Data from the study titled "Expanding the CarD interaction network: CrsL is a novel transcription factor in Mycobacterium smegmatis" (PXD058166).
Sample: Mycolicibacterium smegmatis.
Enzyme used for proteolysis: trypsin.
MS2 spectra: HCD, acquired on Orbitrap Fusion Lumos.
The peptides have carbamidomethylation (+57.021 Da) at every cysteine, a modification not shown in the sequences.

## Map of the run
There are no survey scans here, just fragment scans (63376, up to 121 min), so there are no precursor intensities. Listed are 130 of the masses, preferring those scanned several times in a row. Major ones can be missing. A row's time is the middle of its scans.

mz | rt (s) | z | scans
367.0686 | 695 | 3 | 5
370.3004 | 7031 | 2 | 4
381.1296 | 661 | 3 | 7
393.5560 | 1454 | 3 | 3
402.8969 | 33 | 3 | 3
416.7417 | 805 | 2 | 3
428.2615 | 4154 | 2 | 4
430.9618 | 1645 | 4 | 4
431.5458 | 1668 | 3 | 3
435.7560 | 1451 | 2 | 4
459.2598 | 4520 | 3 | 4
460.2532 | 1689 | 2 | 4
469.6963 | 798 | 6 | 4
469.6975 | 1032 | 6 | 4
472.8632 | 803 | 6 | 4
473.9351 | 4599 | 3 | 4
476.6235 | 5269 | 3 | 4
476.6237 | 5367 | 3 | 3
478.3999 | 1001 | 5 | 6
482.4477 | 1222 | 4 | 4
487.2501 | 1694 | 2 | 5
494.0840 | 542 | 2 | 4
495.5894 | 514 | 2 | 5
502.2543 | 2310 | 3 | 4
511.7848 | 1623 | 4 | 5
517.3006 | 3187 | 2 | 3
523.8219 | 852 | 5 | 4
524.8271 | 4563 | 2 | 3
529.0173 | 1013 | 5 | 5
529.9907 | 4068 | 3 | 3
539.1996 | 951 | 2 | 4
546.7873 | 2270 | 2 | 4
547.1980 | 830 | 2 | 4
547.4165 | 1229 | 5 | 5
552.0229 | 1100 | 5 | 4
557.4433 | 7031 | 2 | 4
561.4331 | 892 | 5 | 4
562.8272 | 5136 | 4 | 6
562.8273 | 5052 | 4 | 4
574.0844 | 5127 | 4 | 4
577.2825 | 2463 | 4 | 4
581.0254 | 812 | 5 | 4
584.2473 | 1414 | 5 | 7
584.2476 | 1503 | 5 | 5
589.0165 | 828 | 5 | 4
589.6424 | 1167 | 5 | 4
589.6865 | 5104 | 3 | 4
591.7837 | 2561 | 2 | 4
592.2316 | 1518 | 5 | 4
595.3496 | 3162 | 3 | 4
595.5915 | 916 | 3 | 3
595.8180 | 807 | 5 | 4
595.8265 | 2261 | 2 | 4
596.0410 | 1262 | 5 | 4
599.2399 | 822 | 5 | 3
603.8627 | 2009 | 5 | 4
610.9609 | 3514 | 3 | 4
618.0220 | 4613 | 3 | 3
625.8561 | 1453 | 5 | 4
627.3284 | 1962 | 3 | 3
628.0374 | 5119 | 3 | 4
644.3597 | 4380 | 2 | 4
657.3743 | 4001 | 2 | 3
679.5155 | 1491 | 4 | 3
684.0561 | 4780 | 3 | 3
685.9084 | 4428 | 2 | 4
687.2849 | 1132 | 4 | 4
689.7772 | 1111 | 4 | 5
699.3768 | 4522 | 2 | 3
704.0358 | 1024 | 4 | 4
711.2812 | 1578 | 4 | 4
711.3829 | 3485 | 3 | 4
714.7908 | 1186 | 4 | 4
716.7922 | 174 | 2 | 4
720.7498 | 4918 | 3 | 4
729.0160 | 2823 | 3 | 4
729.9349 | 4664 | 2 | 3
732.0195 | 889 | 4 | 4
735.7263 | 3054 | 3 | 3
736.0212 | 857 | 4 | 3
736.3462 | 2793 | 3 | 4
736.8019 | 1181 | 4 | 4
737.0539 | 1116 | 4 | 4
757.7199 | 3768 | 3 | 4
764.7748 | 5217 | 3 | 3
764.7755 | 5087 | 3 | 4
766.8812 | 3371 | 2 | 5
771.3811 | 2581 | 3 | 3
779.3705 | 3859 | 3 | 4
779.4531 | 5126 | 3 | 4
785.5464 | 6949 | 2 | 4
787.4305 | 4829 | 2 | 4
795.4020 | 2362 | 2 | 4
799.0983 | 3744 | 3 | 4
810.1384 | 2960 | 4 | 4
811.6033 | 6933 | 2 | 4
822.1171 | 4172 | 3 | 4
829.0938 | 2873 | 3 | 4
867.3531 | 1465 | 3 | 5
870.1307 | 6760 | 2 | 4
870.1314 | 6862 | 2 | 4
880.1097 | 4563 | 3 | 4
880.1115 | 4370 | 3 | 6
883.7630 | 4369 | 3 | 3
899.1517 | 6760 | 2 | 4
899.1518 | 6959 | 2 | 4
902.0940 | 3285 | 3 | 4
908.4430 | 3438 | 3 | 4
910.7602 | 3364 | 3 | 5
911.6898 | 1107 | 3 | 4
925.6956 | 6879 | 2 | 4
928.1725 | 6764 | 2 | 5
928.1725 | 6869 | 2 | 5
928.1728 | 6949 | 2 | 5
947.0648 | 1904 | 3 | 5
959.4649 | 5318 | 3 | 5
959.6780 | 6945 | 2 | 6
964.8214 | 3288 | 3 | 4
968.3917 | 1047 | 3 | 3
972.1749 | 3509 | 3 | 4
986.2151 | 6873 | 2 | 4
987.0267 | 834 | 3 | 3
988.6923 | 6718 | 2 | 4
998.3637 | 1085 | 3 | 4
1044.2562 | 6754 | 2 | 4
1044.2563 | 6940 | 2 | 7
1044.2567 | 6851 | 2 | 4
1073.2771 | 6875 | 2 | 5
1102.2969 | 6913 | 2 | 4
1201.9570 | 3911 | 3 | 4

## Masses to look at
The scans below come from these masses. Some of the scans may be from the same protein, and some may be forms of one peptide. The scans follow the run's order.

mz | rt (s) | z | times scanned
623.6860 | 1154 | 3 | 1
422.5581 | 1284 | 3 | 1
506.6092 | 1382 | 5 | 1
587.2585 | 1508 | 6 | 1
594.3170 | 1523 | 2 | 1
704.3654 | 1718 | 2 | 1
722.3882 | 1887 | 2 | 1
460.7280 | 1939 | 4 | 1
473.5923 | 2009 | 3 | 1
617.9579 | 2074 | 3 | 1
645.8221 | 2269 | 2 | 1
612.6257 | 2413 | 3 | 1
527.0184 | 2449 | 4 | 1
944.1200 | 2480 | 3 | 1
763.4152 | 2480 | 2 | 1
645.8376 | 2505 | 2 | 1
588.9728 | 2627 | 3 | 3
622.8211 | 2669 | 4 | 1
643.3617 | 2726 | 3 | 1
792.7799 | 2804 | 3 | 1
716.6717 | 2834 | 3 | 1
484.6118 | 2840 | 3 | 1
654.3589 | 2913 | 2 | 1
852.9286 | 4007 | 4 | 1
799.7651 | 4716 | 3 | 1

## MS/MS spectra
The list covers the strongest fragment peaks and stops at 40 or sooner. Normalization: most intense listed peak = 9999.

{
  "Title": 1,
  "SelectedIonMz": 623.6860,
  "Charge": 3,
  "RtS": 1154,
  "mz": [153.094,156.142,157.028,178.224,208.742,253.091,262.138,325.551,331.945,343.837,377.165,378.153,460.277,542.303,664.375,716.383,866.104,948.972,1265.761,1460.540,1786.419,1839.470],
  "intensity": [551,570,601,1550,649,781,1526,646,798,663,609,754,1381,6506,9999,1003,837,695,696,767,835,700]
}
Peaks accounted for: 664.375 [b(12)^2+]; 542.303 [y(5)]; 460.277 [b(8)^2+]; 716.383 [y(13)^2+]
Likeliest peptide: LAPRPVERPPVDPAAQR, probability 60%; else none of these, probability 40%
Protein: Trypsin (MSMEG_5070, A0R2D2), if the peptide is right

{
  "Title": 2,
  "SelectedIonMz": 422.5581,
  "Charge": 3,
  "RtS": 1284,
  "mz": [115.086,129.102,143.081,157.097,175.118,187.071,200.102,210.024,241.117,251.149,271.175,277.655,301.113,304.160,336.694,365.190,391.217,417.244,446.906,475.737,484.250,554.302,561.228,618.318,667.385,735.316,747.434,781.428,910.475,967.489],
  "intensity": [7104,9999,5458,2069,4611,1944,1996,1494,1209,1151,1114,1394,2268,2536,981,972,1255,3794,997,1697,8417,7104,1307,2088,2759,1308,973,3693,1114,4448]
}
Peaks accounted for: 129.102 [int. GV-CO]; 484.250 [y(8)^2+]; 115.086 [a(2)]; 554.302 [y(4)]; 143.081 [b(2)]; 175.118 [y(1)]; 967.489 [y(8)]; 417.244 [y(3)]; 781.428 [y(6)]; 667.385 [y(5)]; 304.160 [y(2)]; 301.113 [int. GEN]; 157.097 [int. GV]; 200.102 [b(3)]; 187.071 [int. GE]; 475.737 [y(8)-NH3^2+]; 277.655 [y(4)^2+]; 391.217 [y(6)^2+]; 251.149 [int. LH]; 910.475 [y(7)]; 365.190 [int. NLH]
Likeliest peptide: AAGVGENLHLER, probability 99%
Protein: 2Fe-2S iron-sulfur cluster binding domain protein (MSMEG_1885, A0QTL3)

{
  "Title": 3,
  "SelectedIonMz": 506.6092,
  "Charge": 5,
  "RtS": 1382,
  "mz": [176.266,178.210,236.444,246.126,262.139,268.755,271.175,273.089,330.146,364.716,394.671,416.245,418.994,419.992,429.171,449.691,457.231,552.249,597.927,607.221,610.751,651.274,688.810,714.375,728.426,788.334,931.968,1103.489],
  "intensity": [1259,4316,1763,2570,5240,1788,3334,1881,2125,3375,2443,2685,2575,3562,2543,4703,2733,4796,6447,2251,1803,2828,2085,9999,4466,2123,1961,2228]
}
Peaks accounted for: nothing assigned
Likeliest peptide: no reliable match

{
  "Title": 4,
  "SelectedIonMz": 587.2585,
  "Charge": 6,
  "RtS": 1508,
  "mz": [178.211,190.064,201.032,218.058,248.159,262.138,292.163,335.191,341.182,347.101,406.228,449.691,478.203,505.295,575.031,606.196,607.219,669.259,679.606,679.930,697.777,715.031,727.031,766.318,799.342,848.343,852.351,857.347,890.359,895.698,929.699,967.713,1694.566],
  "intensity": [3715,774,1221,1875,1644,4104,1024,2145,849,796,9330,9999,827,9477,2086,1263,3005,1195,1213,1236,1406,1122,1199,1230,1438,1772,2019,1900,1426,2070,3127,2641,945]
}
Peaks accounted for: nothing assigned
Likeliest peptide: no peptide assigned

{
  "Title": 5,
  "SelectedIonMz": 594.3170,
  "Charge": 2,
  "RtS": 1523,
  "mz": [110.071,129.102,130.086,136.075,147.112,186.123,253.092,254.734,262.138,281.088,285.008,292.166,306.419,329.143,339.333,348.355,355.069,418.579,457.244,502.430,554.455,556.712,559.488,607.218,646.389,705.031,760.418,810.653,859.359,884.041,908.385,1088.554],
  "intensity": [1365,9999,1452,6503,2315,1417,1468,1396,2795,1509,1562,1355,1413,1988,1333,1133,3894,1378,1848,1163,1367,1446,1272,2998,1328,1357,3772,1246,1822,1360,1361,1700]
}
Peaks accounted for: 129.102 [y(1)-H2O]; 760.418 [y(7)]; 147.112 [y(1)]; 329.143 [b(3)]; 1088.554 [y(10)]; 130.086 [y(1)-NH3]
Likeliest peptide: VDNVDNLTVAK, probability 85%; else none of these, probability 15%
Protein: Trypsin (MSMEG_5070, A0R2D2)

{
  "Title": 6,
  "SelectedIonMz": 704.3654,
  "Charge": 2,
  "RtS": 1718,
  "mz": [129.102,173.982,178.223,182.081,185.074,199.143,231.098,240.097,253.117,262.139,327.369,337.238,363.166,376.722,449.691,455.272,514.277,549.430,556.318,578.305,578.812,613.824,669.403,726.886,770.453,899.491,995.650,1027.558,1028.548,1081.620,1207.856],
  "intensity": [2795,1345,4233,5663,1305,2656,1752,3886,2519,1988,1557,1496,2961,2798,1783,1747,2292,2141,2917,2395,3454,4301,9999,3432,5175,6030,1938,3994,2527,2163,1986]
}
Peaks accounted for: 669.403 [b(6)]; 899.491 [b(8)]; 182.081 [y(1)]; 770.453 [b(7)]; 613.824 [b(11)^2+]; 1027.558 [b(9)]; 363.166 [y(3)-H2O]; 556.318 [b(5)]; 376.722 [b(7)-H2O^2+]; 253.117 [y(2)]; 578.305 [b(10)^2+]; 514.277 [b(9)^2+]; 231.098 [int. TE]; 455.272 [b(4)]
Likeliest peptide: RGQLTITEQQAY, probability 99%
Protein: NADH:ubiquinone reductase (non-electrogenic) (ndh, A0QYD6)

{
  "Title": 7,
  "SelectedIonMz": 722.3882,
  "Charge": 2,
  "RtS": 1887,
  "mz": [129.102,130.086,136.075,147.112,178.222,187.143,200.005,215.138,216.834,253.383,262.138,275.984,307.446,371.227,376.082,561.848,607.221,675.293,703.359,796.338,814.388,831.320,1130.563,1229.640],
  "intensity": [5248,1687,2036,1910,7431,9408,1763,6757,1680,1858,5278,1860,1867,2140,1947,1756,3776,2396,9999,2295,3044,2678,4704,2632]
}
Peaks accounted for: 703.359 [y(7)]; 187.143 [a(2)]; 215.138 [b(2)]; 129.102 [y(1)-H2O]; 1130.563 [y(11)]; 814.388 [y(8)-NH3]; 1229.640 [y(12)]; 371.227 [b(4)]; 147.112 [y(1)]; 130.086 [y(1)-NH3]
Likeliest peptide: TIVGLEQPDSGTVK, probability 90%
Protein: Energy-dependent translational throttle protein EttA (ettA, I7FI28)

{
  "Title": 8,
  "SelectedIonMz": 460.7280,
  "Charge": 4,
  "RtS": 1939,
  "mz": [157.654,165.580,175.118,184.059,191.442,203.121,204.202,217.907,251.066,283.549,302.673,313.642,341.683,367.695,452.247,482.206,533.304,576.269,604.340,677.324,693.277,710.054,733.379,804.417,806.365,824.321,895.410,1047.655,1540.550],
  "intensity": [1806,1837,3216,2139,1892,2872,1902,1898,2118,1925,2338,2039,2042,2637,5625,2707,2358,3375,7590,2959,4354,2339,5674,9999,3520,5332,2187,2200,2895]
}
Peaks accounted for: 804.417 [y(7)]; 604.340 [y(5)]; 733.379 [y(6)]; 452.247 [y(8)^2+]; 806.365 [b(6)]; 576.269 [y(14)^3+]; 175.118 [y(1)]; 677.324 [b(5)]; 533.304 [y(4)]; 302.673 [y(5)^2+]
Likeliest peptide: LDRYEEMVAEAEKTR, probability 99%
Protein: Energy-dependent translational throttle protein EttA (ettA, I7FI28)

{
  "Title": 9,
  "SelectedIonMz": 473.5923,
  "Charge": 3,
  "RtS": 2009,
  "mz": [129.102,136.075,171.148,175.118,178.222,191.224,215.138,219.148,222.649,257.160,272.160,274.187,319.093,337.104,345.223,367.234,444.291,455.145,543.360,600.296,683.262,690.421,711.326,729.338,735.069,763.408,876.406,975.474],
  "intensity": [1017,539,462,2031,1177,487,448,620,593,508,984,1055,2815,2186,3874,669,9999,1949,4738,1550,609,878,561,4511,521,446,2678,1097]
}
Peaks accounted for: 444.291 [y(4)]; 543.360 [y(5)]; 729.338 [b(7)]; 345.223 [y(3)]; 876.406 [b(8)]; 175.118 [y(1)]; 600.296 [b(6)]; 975.474 [b(9)]; 274.187 [y(2)]; 690.421 [y(6)]; 222.649 [y(4)^2+]; 711.326 [b(7)-H2O]; 257.160 [y(2)-NH3]
Likeliest peptide: KVADADEFVVAVR, probability 99%
Protein: Trypsin (MSMEG_5070, A0R2D2)

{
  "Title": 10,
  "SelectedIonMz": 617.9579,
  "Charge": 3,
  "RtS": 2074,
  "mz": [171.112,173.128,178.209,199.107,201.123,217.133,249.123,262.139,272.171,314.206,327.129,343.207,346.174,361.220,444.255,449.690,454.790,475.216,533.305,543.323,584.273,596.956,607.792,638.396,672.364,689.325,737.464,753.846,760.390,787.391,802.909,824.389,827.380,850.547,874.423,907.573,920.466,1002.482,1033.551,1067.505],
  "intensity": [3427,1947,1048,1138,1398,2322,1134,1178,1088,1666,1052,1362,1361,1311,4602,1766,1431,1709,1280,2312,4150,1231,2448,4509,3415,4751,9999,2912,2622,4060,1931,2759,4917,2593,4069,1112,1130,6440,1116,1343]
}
Peaks accounted for: 827.380 [y(14)^2+]; 689.325 [y(12)^2+]; 444.255 [y(4)-H2O]; 584.273 [y(15)^3+]; 171.112 [a(2)]; 753.846 [y(13)^2+]; 824.389 [y(8)]; 760.390 [y(8)-CH4SO]; 607.792 [y(11)^2+]; 475.216 [b(4)]; 343.207 [y(3)-H2O]; 346.174 [b(3)]; 1067.505 [y(10)]; 361.220 [y(3)]; 533.305 [y(5)]; 199.107 [b(2)]
Likeliest peptide: TPFEYFDKGSM[Oxidation]ATVSR, probability 99%
Protein: NADH:ubiquinone reductase (non-electrogenic) (ndh, A0QYD6)
Further peaks fit a co-eluting peptide: AVRTPLVIGASDEVTAPR, 3+, precursor 618.01. Ions: 272.171 [y(2)]; 543.323 [y(5)]; 638.396 [b(6)]; 672.364 [y(6)]; 737.464 [b(7)]; 787.391 [y(7)]; 850.547 [b(8)]; 874.423 [y(8)]; 907.573 [b(9)]; 1002.482 [y(10)]

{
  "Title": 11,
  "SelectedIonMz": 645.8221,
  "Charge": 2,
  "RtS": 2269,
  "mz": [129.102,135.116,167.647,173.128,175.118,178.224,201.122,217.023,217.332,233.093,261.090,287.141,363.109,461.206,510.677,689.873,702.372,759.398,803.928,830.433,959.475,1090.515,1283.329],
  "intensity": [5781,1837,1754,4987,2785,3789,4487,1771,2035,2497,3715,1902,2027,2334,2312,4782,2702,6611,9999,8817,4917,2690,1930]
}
Peaks accounted for: 830.433 [y(8)]; 759.398 [y(7)]; 173.128 [a(2)]; 959.475 [y(9)]; 201.122 [b(2)]; 261.090 [int. ME]; 175.118 [y(1)]; 702.372 [y(6)]; 1090.515 [y(10)]; 233.093 [int. ME-CO]; 461.206 [b(4)]
Likeliest peptide: SLMEAGEEVGIR, probability 99%
Protein: 2Fe-2S iron-sulfur cluster binding domain protein (MSMEG_1885, A0QTL3)

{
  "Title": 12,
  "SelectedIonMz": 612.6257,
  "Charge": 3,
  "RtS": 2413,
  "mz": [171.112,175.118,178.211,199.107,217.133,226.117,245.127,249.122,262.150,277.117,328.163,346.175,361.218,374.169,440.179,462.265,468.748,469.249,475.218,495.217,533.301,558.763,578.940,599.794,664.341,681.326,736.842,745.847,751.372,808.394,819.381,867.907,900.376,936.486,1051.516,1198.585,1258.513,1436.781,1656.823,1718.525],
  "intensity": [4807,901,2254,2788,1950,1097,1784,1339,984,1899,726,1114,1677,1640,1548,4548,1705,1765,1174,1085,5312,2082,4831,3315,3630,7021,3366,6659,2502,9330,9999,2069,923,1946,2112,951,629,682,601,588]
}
Compared with scan 10, the neutral mass is about 16.00 Da lighter. The peaks in common include scan 10's b(2), b(3), b(4), y(3) and y(5). Moved by the same mass, divided by the ion's charge: scan 10's y(8) to 808.394, y(10) to 1051.516, y(11)^2+ to 599.794, y(12)^2+ to 681.326, y(13)^2+ to 745.847.
Peaks accounted for: 819.381 [y(14)^2+]; 808.394 [y(8)]; 681.326 [y(12)^2+]; 745.847 [y(13)^2+]; 533.301 [y(5)]; 578.940 [y(15)^3+]; 171.112 [a(2)]; 462.265 [y(4)]; 664.341 [y(6)]; 736.842 [y(13)-H2O^2+]; 599.794 [y(11)^2+]; 199.107 [b(2)]; 751.372 [y(7)]; 1051.516 [y(10)]; 867.907 [y(15)^2+]; 217.133 [int. PF-CO]; 936.486 [y(9)]; 277.117 [int. FE]; 245.127 [int. PF]; 469.249 [y(9)^2+ M+1]; 468.748 [y(9)^2+]; 361.218 [y(3)]; 374.169 [int. PFE]; 440.179 [int. FEY]; 249.122 [int. FE-CO]; 475.218 [b(4)]; 346.175 [b(3)]; 262.150 [y(2)]; 1198.585 [y(11)]; 900.376 [b(7)]; 175.118 [y(1)]; 328.163 [b(3)-H2O]
Likeliest peptide: TPFEYFDKGSMATVSR, probability 99%
Protein: NADH:ubiquinone reductase (non-electrogenic) (ndh, A0QYD6)

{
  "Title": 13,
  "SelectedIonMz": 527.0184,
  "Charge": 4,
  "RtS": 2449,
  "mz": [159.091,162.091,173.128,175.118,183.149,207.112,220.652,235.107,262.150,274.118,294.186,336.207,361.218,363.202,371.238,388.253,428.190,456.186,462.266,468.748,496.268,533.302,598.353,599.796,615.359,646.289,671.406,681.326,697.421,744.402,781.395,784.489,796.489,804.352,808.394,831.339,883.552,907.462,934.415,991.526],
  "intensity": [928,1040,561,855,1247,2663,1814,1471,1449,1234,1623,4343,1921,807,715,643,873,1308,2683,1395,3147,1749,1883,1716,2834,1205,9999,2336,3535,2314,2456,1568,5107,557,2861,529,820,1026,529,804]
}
Compared with scan 12, the neutral mass is about 269.19 Da heavier. The peaks in common include that scan's y(2), y(3), y(4), y(5), y(8), y(9)^2+, y(11)^2+ and y(12)^2+. Shifted by that mass: that scan's b(3) to 615.359 (b(5) here), b(4) to 744.402 (b(6) here).
Peaks accounted for: 808.394 [y(8)]; 615.359 [b(5)]; 462.266 [y(4)]; 681.326 [y(12)^2+]; 744.402 [b(6)]; 361.218 [y(3)]; 533.302 [y(5)]; 599.796 [y(11)^2+]; 262.150 [y(2)]; 468.748 [y(9)^2+]; 907.462 [b(7)]; 175.118 [y(1)]; 371.238 [b(3)]
Likeliest peptide: IRTPFEYFDKGSMATVSR, probability 99%
Protein: NADH:ubiquinone reductase (non-electrogenic) (ndh, A0QYD6)
Further peaks fit a co-eluting peptide: LKEAGVVVIPSVGLAK, 3+, precursor 527.33. Ions: 388.253 [y(4)]; 598.353 [b(6)]; 671.406 [y(7)]; 697.421 [b(7)]; 784.489 [y(8)]; 796.489 [b(8)]; 883.552 [y(9)]

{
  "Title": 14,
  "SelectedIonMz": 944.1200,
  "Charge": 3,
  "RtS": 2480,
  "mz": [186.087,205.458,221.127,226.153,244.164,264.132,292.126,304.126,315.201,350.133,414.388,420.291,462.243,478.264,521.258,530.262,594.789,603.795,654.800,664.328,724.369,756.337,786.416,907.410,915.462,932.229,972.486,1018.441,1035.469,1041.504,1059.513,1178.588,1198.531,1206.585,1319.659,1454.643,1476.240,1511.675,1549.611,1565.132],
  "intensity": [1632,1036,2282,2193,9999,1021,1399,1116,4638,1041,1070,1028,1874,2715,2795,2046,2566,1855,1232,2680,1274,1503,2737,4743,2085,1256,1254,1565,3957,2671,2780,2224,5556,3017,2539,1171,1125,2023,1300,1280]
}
Peaks accounted for: 244.164 [y(2)]; 1198.531 [y(10)]; 907.410 [y(8)]; 315.201 [y(3)]; 1035.469 [y(9)]; 1206.585 [b(12)]; 521.258 [b(11)-H2O^2+]; 1059.513 [b(11)]; 786.416 [b(8)]; 478.264 [y(4)]; 664.328 [y(6)]; 1041.504 [b(11)-H2O]; 594.789 [b(12)-H2O^2+]; 1319.659 [b(13)]; 221.127 [a(2)]; 1178.588 [a(12)]; 226.153 [y(2)-H2O]; 915.462 [b(9)]; 530.262 [b(11)^2+]; 1511.675 [y(14)]; 462.243 [b(4)]; 603.795 [b(12)^2+]; 186.087 [int. GQ]; 1018.441 [y(9)-NH3]; 756.337 [y(14)^2+]; 292.126 [int. QY]; 724.369 [b(15)^2+]; 972.486 [b(10)]; 1454.643 [y(13)]; 350.133 [int. GEY]; 264.132 [int. QY-CO]
Likeliest peptide: TFGRPAGVEGSFLGAGQYQDQGEYAPK, probability 99%
Protein: Trypsin (MSMEG_5070, A0R2D2)

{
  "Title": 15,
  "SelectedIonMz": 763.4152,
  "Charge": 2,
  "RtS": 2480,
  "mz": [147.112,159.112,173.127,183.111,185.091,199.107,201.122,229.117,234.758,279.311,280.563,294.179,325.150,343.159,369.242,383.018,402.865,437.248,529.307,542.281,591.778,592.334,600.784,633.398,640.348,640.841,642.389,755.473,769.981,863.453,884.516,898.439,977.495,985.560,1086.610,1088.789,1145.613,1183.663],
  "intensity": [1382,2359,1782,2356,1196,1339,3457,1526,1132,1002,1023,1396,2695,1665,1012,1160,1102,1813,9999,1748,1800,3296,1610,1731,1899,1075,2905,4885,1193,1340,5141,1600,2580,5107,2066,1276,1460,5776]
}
Peaks accounted for: 529.307 [y(5)]; 1183.663 [y(11)]; 884.516 [y(8)]; 985.560 [y(9)]; 755.473 [y(7)]; 201.122 [a(2)]; 592.334 [y(11)^2+]; 642.389 [y(6)]; 325.150 [b(3)-H2O]; 1086.610 [y(10)]; 640.348 [y(12)-H2O^2+]; 542.281 [int. PTTEI]; 343.159 [b(3)]; 229.117 [b(2)]; 199.107 [int. PT]; 640.841 [y(12)-NH3^2+]
Likeliest peptide: EVNPTTEILPVSAR, probability 99%
Protein: Hydrogenase accessory protein HypB (MSMEI_2214, I7G7P8)

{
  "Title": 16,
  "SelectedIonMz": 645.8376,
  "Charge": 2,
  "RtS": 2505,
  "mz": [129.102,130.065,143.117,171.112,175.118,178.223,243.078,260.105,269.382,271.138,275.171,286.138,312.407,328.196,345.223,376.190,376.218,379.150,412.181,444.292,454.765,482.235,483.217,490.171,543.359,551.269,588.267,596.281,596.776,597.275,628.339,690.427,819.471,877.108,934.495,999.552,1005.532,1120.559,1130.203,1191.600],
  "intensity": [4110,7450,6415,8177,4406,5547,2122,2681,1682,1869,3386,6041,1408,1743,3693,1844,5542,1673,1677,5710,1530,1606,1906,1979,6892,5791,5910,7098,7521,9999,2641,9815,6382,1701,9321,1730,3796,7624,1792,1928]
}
Compared with scan 9, this peptide measures about 128.09 Da lighter. Recurring here: scan 9's y(1), y(3), y(4), y(5) and y(6).
Peaks accounted for: 690.427 [y(6)]; 934.495 [y(8)]; 171.112 [b(2)]; 1120.559 [y(10)]; 543.359 [y(5)]; 143.117 [a(2)]; 819.471 [y(7)]; 286.138 [b(3)]; 444.292 [y(4)]; 175.118 [y(1)]; 1005.532 [y(9)]; 345.223 [y(3)]; 1191.600 [y(11)]; 328.196 [y(3)-NH3]
Likeliest peptide: VADADEFVVAVR, probability 99%
Protein: Trypsin (MSMEG_5070, A0R2D2)

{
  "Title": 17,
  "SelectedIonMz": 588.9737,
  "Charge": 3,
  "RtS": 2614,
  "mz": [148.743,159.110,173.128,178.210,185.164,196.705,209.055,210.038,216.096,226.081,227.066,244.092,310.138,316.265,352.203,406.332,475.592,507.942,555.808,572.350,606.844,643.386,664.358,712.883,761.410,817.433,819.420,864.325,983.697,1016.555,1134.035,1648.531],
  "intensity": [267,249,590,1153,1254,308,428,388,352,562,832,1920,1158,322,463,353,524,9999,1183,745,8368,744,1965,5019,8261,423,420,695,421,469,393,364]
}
Peaks accounted for: 507.942 [y(14)^3+]; 606.844 [y(11)^2+]; 761.410 [y(14)^2+]; 712.883 [y(13)^2+]; 664.358 [y(12)^2+]; 244.092 [b(2)]; 310.138 [int. PPD]; 227.066 [b(2)-NH3]; 226.081 [b(2)-H2O]; 475.592 [y(13)^3+]; 1016.555 [y(9)]; 352.203 [y(6)^2+]; 216.096 [a(2)]
Likeliest peptide: DQPPDPVLAEAFGRPR, probability 90%
Protein: Trypsin (MSMEG_5070, A0R2D2)

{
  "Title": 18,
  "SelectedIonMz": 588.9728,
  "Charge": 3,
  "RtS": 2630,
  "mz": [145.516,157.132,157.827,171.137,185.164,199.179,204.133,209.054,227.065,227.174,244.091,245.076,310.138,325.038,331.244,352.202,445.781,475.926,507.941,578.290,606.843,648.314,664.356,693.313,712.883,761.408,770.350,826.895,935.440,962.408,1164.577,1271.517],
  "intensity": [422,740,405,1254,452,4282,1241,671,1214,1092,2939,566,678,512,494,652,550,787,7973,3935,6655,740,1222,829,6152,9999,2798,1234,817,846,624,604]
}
The same precursor as scan 17 and at about the same time. The peaks in common include scan 17's b(2), y(6)^2+, y(11)^2+, y(12)^2+, y(13)^2+, y(14)^2+ and y(14)^3+.
Peaks accounted for: 761.408 [y(14)^2+]; 507.941 [y(14)^3+]; 606.843 [y(11)^2+]; 712.883 [y(13)^2+]; 244.091 [b(2)]; 664.356 [y(12)^2+]; 227.065 [b(2)-NH3]; 310.138 [int. PPD]; 352.202 [y(6)^2+]
Likeliest peptide: DQPPDPVLAEAFGRPR, probability 90%
Protein: Trypsin (MSMEG_5070, A0R2D2)

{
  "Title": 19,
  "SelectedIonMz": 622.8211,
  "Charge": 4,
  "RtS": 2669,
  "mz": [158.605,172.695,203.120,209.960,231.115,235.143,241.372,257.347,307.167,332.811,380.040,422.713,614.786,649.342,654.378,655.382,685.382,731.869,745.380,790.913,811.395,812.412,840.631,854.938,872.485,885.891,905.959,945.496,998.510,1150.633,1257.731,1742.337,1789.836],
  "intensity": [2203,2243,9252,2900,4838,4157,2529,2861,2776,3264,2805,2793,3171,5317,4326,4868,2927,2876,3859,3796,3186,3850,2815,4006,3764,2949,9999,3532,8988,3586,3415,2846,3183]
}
Peaks accounted for: 203.120 [a(2)]; 998.510 [y(17)^2+]; 649.342 [y(5)]; 231.115 [b(2)]; 854.938 [y(14)^2+]; 812.412 [y(6)]; 1150.633 [y(9)]
Likeliest peptide: VMVYSVTEGEDKPLKYPVMFR, probability 90%
Protein: Hydrogenase accessory protein HypB (MSMEI_2214, I7G7P8)

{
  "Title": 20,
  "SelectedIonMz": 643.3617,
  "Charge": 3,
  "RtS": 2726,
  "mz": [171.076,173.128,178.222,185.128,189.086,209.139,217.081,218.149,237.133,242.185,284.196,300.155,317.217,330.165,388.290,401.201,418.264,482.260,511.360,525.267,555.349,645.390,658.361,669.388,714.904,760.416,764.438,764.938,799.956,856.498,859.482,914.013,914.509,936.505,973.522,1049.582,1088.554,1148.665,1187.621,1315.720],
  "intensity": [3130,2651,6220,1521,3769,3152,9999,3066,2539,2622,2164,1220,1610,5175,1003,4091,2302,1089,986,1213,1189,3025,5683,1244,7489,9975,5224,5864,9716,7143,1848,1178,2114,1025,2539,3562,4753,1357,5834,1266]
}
Peaks accounted for: 217.081 [b(2)]; 760.416 [y(7)]; 799.956 [y(15)^2+]; 714.904 [y(13)^2+]; 856.498 [y(16)^2+]; 764.938 [y(14)^2+ M+1]; 1187.621 [y(11)]; 658.361 [y(12)^2+]; 764.438 [y(14)^2+]; 330.165 [b(3)]; 1088.554 [y(10)]; 401.201 [b(4)]; 189.086 [a(2)]; 218.149 [y(2)]; 645.390 [y(6)]; 242.185 [int. LK]; 973.522 [y(9)]; 418.264 [y(4)]; 284.196 [int. LAV]; 914.509 [y(17)^2+ M+1]; 859.482 [y(8)]; 317.217 [y(3)]; 185.128 [int. LA]; 1315.720 [y(12)]; 300.155 [int. DLA]; 914.013 [y(17)^2+]; 482.260 [b(5)-H2O]
Likeliest peptide: TDLAVLKVDNVDNLTVAK, probability 99%
Protein: Trypsin (MSMEG_5070, A0R2D2)

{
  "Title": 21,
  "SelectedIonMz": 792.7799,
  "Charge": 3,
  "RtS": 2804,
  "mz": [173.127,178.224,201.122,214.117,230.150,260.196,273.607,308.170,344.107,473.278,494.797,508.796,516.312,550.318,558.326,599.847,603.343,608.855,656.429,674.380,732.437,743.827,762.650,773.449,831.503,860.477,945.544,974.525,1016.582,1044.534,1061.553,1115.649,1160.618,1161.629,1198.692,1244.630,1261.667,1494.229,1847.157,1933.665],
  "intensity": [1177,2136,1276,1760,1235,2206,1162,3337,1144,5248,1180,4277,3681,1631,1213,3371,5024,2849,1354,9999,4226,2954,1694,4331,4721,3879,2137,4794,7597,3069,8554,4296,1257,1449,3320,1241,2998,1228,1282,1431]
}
Peaks accounted for: 674.380 [y(7)]; 1061.553 [y(11)]; 1016.582 [b(10)]; 473.278 [b(9)^2+]; 603.343 [y(6)]; 974.525 [y(10)]; 831.503 [b(8)]; 773.449 [y(8)]; 1115.649 [b(11)]; 508.796 [b(10)^2+]; 732.437 [b(7)]; 860.477 [y(9)]; 516.312 [y(5)]; 599.847 [b(12)-H2O^2+]; 308.170 [b(3)]; 1198.692 [b(12)-H2O]; 1044.534 [y(11)-NH3]; 1261.667 [y(13)]; 608.855 [b(12)^2+]; 260.196 [y(2)]; 945.544 [b(9)]; 214.117 [int. VN]; 1161.629 [y(12) M+1]; 201.122 [int. VT]; 1160.618 [y(12)]; 1244.630 [y(13)-NH3]; 230.150 [y(4)^2+]; 558.326 [b(11)^2+]; 173.127 [int. VT-CO]
Likeliest peptide: VAHPTLLVNAVTVSNSVASGAQIK, probability 99%
Protein: Trypsin (MSMEG_5070, A0R2D2)

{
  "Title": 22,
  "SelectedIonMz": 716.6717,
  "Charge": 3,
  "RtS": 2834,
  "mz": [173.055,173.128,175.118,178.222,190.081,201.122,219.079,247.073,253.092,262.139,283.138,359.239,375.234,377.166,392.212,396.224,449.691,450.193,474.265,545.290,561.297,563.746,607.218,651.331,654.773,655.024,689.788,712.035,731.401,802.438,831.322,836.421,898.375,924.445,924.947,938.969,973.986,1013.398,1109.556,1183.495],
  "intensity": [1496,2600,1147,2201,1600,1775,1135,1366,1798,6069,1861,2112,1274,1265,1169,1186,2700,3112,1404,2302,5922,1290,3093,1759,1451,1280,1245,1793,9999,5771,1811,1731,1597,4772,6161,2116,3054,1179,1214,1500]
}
Peaks accounted for: 731.401 [y(7)]; 924.947 [y(17)^2+ M+1]; 561.297 [y(5)]; 802.438 [y(8)]; 924.445 [y(17)^2+]; 359.239 [y(3)]; 283.138 [int. GQP]; 1183.495 [b(11)]; 173.055 [b(2)]; 474.265 [y(4)]; 563.746 [b(10)^2+]; 1109.556 [y(11)]; 396.224 [int. GQPL]; 175.118 [y(1)]
Likeliest peptide: DGQPLFHDESGYAGLSDIAR, probability 99%
Protein: Glutamine synthetase (glnA, A0R079)

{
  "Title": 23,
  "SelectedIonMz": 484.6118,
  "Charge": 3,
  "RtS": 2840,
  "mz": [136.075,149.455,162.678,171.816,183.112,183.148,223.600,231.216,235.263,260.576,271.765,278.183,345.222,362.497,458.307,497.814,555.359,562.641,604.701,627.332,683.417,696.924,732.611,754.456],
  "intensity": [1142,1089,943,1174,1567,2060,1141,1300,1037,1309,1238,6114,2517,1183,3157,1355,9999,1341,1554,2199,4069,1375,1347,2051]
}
Peaks accounted for: 555.359 [y(5)]; 278.183 [y(5)^2+]; 683.417 [y(7)]; 458.307 [y(4)]; 345.222 [y(3)]; 627.332 [b(6)]; 754.456 [y(8)]
Likeliest peptide: VGEEVIAAGAPLGLR, probability 90%
Protein: Trypsin (MSMEG_5070, A0R2D2)

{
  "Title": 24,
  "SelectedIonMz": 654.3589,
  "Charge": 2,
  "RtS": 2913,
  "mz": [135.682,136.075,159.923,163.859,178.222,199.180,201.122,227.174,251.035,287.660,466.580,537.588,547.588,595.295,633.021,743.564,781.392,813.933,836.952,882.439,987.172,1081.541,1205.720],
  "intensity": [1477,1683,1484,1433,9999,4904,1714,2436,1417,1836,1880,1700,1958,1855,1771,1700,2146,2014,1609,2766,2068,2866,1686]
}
Peaks accounted for: 199.180 [a(2)]; 1081.541 [y(9)]; 882.439 [y(7)]; 227.174 [b(2)]; 781.392 [y(6)]; 595.295 [y(4)]
Likeliest peptide: LLAQTSVFWSR, probability 90%
Protein: Uncharacterized protein (MSMEI_0711, I7G292)

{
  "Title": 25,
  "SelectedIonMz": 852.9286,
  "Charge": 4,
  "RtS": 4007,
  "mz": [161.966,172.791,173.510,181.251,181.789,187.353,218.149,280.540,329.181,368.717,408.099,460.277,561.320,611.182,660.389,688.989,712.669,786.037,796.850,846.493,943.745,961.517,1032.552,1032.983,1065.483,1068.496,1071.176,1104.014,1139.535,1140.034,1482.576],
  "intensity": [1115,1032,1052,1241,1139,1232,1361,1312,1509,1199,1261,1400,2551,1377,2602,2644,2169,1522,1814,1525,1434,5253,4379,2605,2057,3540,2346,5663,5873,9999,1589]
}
Peaks accounted for: 1140.034 [b(22)^2+ M+1]; 1139.535 [b(22)^2+]; 1104.014 [b(21)^2+]; 961.517 [y(9)]; 1032.552 [y(10)]; 1068.496 [b(20)^2+]; 688.989 [b(19)^3+]; 1032.983 [b(19)^2+]; 660.389 [y(6)]; 561.320 [y(5)]; 712.669 [b(20)^3+]; 1065.483 [b(10)]; 846.493 [y(8)]; 329.181 [y(3)-H2O]; 460.277 [y(4)]; 218.149 [y(2)]
Likeliest peptide: VTLETGDHPDPDAGRFEQVAAAVADSVVTIEAK, probability 90%
Protein: Trypsin (MSMEG_5070, A0R2D2)

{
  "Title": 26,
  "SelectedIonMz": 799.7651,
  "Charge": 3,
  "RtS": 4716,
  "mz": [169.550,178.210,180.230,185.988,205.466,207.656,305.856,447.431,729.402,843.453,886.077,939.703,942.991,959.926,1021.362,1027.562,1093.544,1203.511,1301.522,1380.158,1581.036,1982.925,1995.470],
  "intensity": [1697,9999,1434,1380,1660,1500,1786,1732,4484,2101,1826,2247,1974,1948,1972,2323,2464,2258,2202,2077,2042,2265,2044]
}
Peaks accounted for: 729.402 [y(6)]; 1027.562 [y(9)]; 843.453 [y(7)]
Likeliest peptide: ITTPLLPDDYLQLANPLWSAR, probability 60%; else none of these, probability 40%
Protein: 2Fe-2S iron-sulfur cluster binding domain protein (MSMEG_1885, A0QTL3), if the peptide is right

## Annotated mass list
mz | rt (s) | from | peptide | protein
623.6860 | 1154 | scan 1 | LAPRPVERPPVDPAAQR (uncertain) | Trypsin (A0R2D2), if the peptide is right
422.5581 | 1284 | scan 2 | AAGVGENLHLER | 2Fe-2S iron-sulfur cluster binding domain protein (A0QTL3)
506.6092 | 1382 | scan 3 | unassigned | -
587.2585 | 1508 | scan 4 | unassigned | -
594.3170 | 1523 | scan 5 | VDNVDNLTVAK | Trypsin (A0R2D2)
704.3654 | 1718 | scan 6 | RGQLTITEQQAY | ndh
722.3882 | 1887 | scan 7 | TIVGLEQPDSGTVK | ettA
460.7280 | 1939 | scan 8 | LDRYEEMVAEAEKTR | ettA
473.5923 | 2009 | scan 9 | KVADADEFVVAVR | Trypsin (A0R2D2)
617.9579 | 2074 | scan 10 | TPFEYFDKGSM[Oxidation]ATVSR | ndh
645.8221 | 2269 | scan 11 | SLMEAGEEVGIR | 2Fe-2S iron-sulfur cluster binding domain protein (A0QTL3)
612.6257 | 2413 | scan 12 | TPFEYFDKGSMATVSR | ndh
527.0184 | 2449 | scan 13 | IRTPFEYFDKGSMATVSR | ndh
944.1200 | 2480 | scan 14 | TFGRPAGVEGSFLGAGQYQDQGEYAPK | Trypsin (A0R2D2)
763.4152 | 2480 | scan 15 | EVNPTTEILPVSAR | Hydrogenase accessory protein HypB (I7G7P8)
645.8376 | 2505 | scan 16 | VADADEFVVAVR | Trypsin (A0R2D2)
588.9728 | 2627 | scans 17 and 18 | DQPPDPVLAEAFGRPR | Trypsin (A0R2D2)
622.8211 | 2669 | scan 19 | VMVYSVTEGEDKPLKYPVMFR | Hydrogenase accessory protein HypB (I7G7P8)
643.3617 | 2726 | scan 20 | TDLAVLKVDNVDNLTVAK | Trypsin (A0R2D2)
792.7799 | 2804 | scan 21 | VAHPTLLVNAVTVSNSVASGAQIK | Trypsin (A0R2D2)
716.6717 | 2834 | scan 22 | DGQPLFHDESGYAGLSDIAR | glnA
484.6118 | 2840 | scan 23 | VGEEVIAAGAPLGLR | Trypsin (A0R2D2)
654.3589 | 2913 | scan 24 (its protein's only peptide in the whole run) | LLAQTSVFWSR | Uncharacterized protein (I7G292) (rests on one peptide)
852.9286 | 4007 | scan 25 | VTLETGDHPDPDAGRFEQVAAAVADSVVTIEAK | Trypsin (A0R2D2)
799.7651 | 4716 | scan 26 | ITTPLLPDDYLQLANPLWSAR (uncertain) | 2Fe-2S iron-sulfur cluster binding domain protein (A0QTL3), if the peptide is right

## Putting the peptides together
- Scans 2 and 11: 2 peptides of 2Fe-2S iron-sulfur cluster binding domain protein (MSMEG_1885, A0QTL3). These scans cover residues 278-289 and 320-331 of its 383 residues. Scan 26 may belong here too.
- Scans 5, 9, 14, 16, 17, 18, 20, 21, 23 and 25: 9 peptides of Trypsin (MSMEG_5070, A0R2D2). These scans cover residues 30-72, 181-213, 272-289, 298-312, 404-427 and 453-465 of its 498 residues. Scan 1 may belong here too.
- Scans 6, 10, 12 and 13: 3 peptides of NADH:ubiquinone reductase (non-electrogenic) (ndh, A0QYD6). These scans cover residues 355-372 and 423-434 of its 457 residues.
- Scans 7 and 8: 2 peptides of Energy-dependent translational throttle protein EttA (ettA, I7FI28). These scans cover residues 287-301 and 365-378 of its 557 residues.
- Scans 15 and 19: 2 peptides of Hydrogenase accessory protein HypB (MSMEI_2214, I7G7P8). These scans cover residues 177-197 and 226-239 of its 259 residues.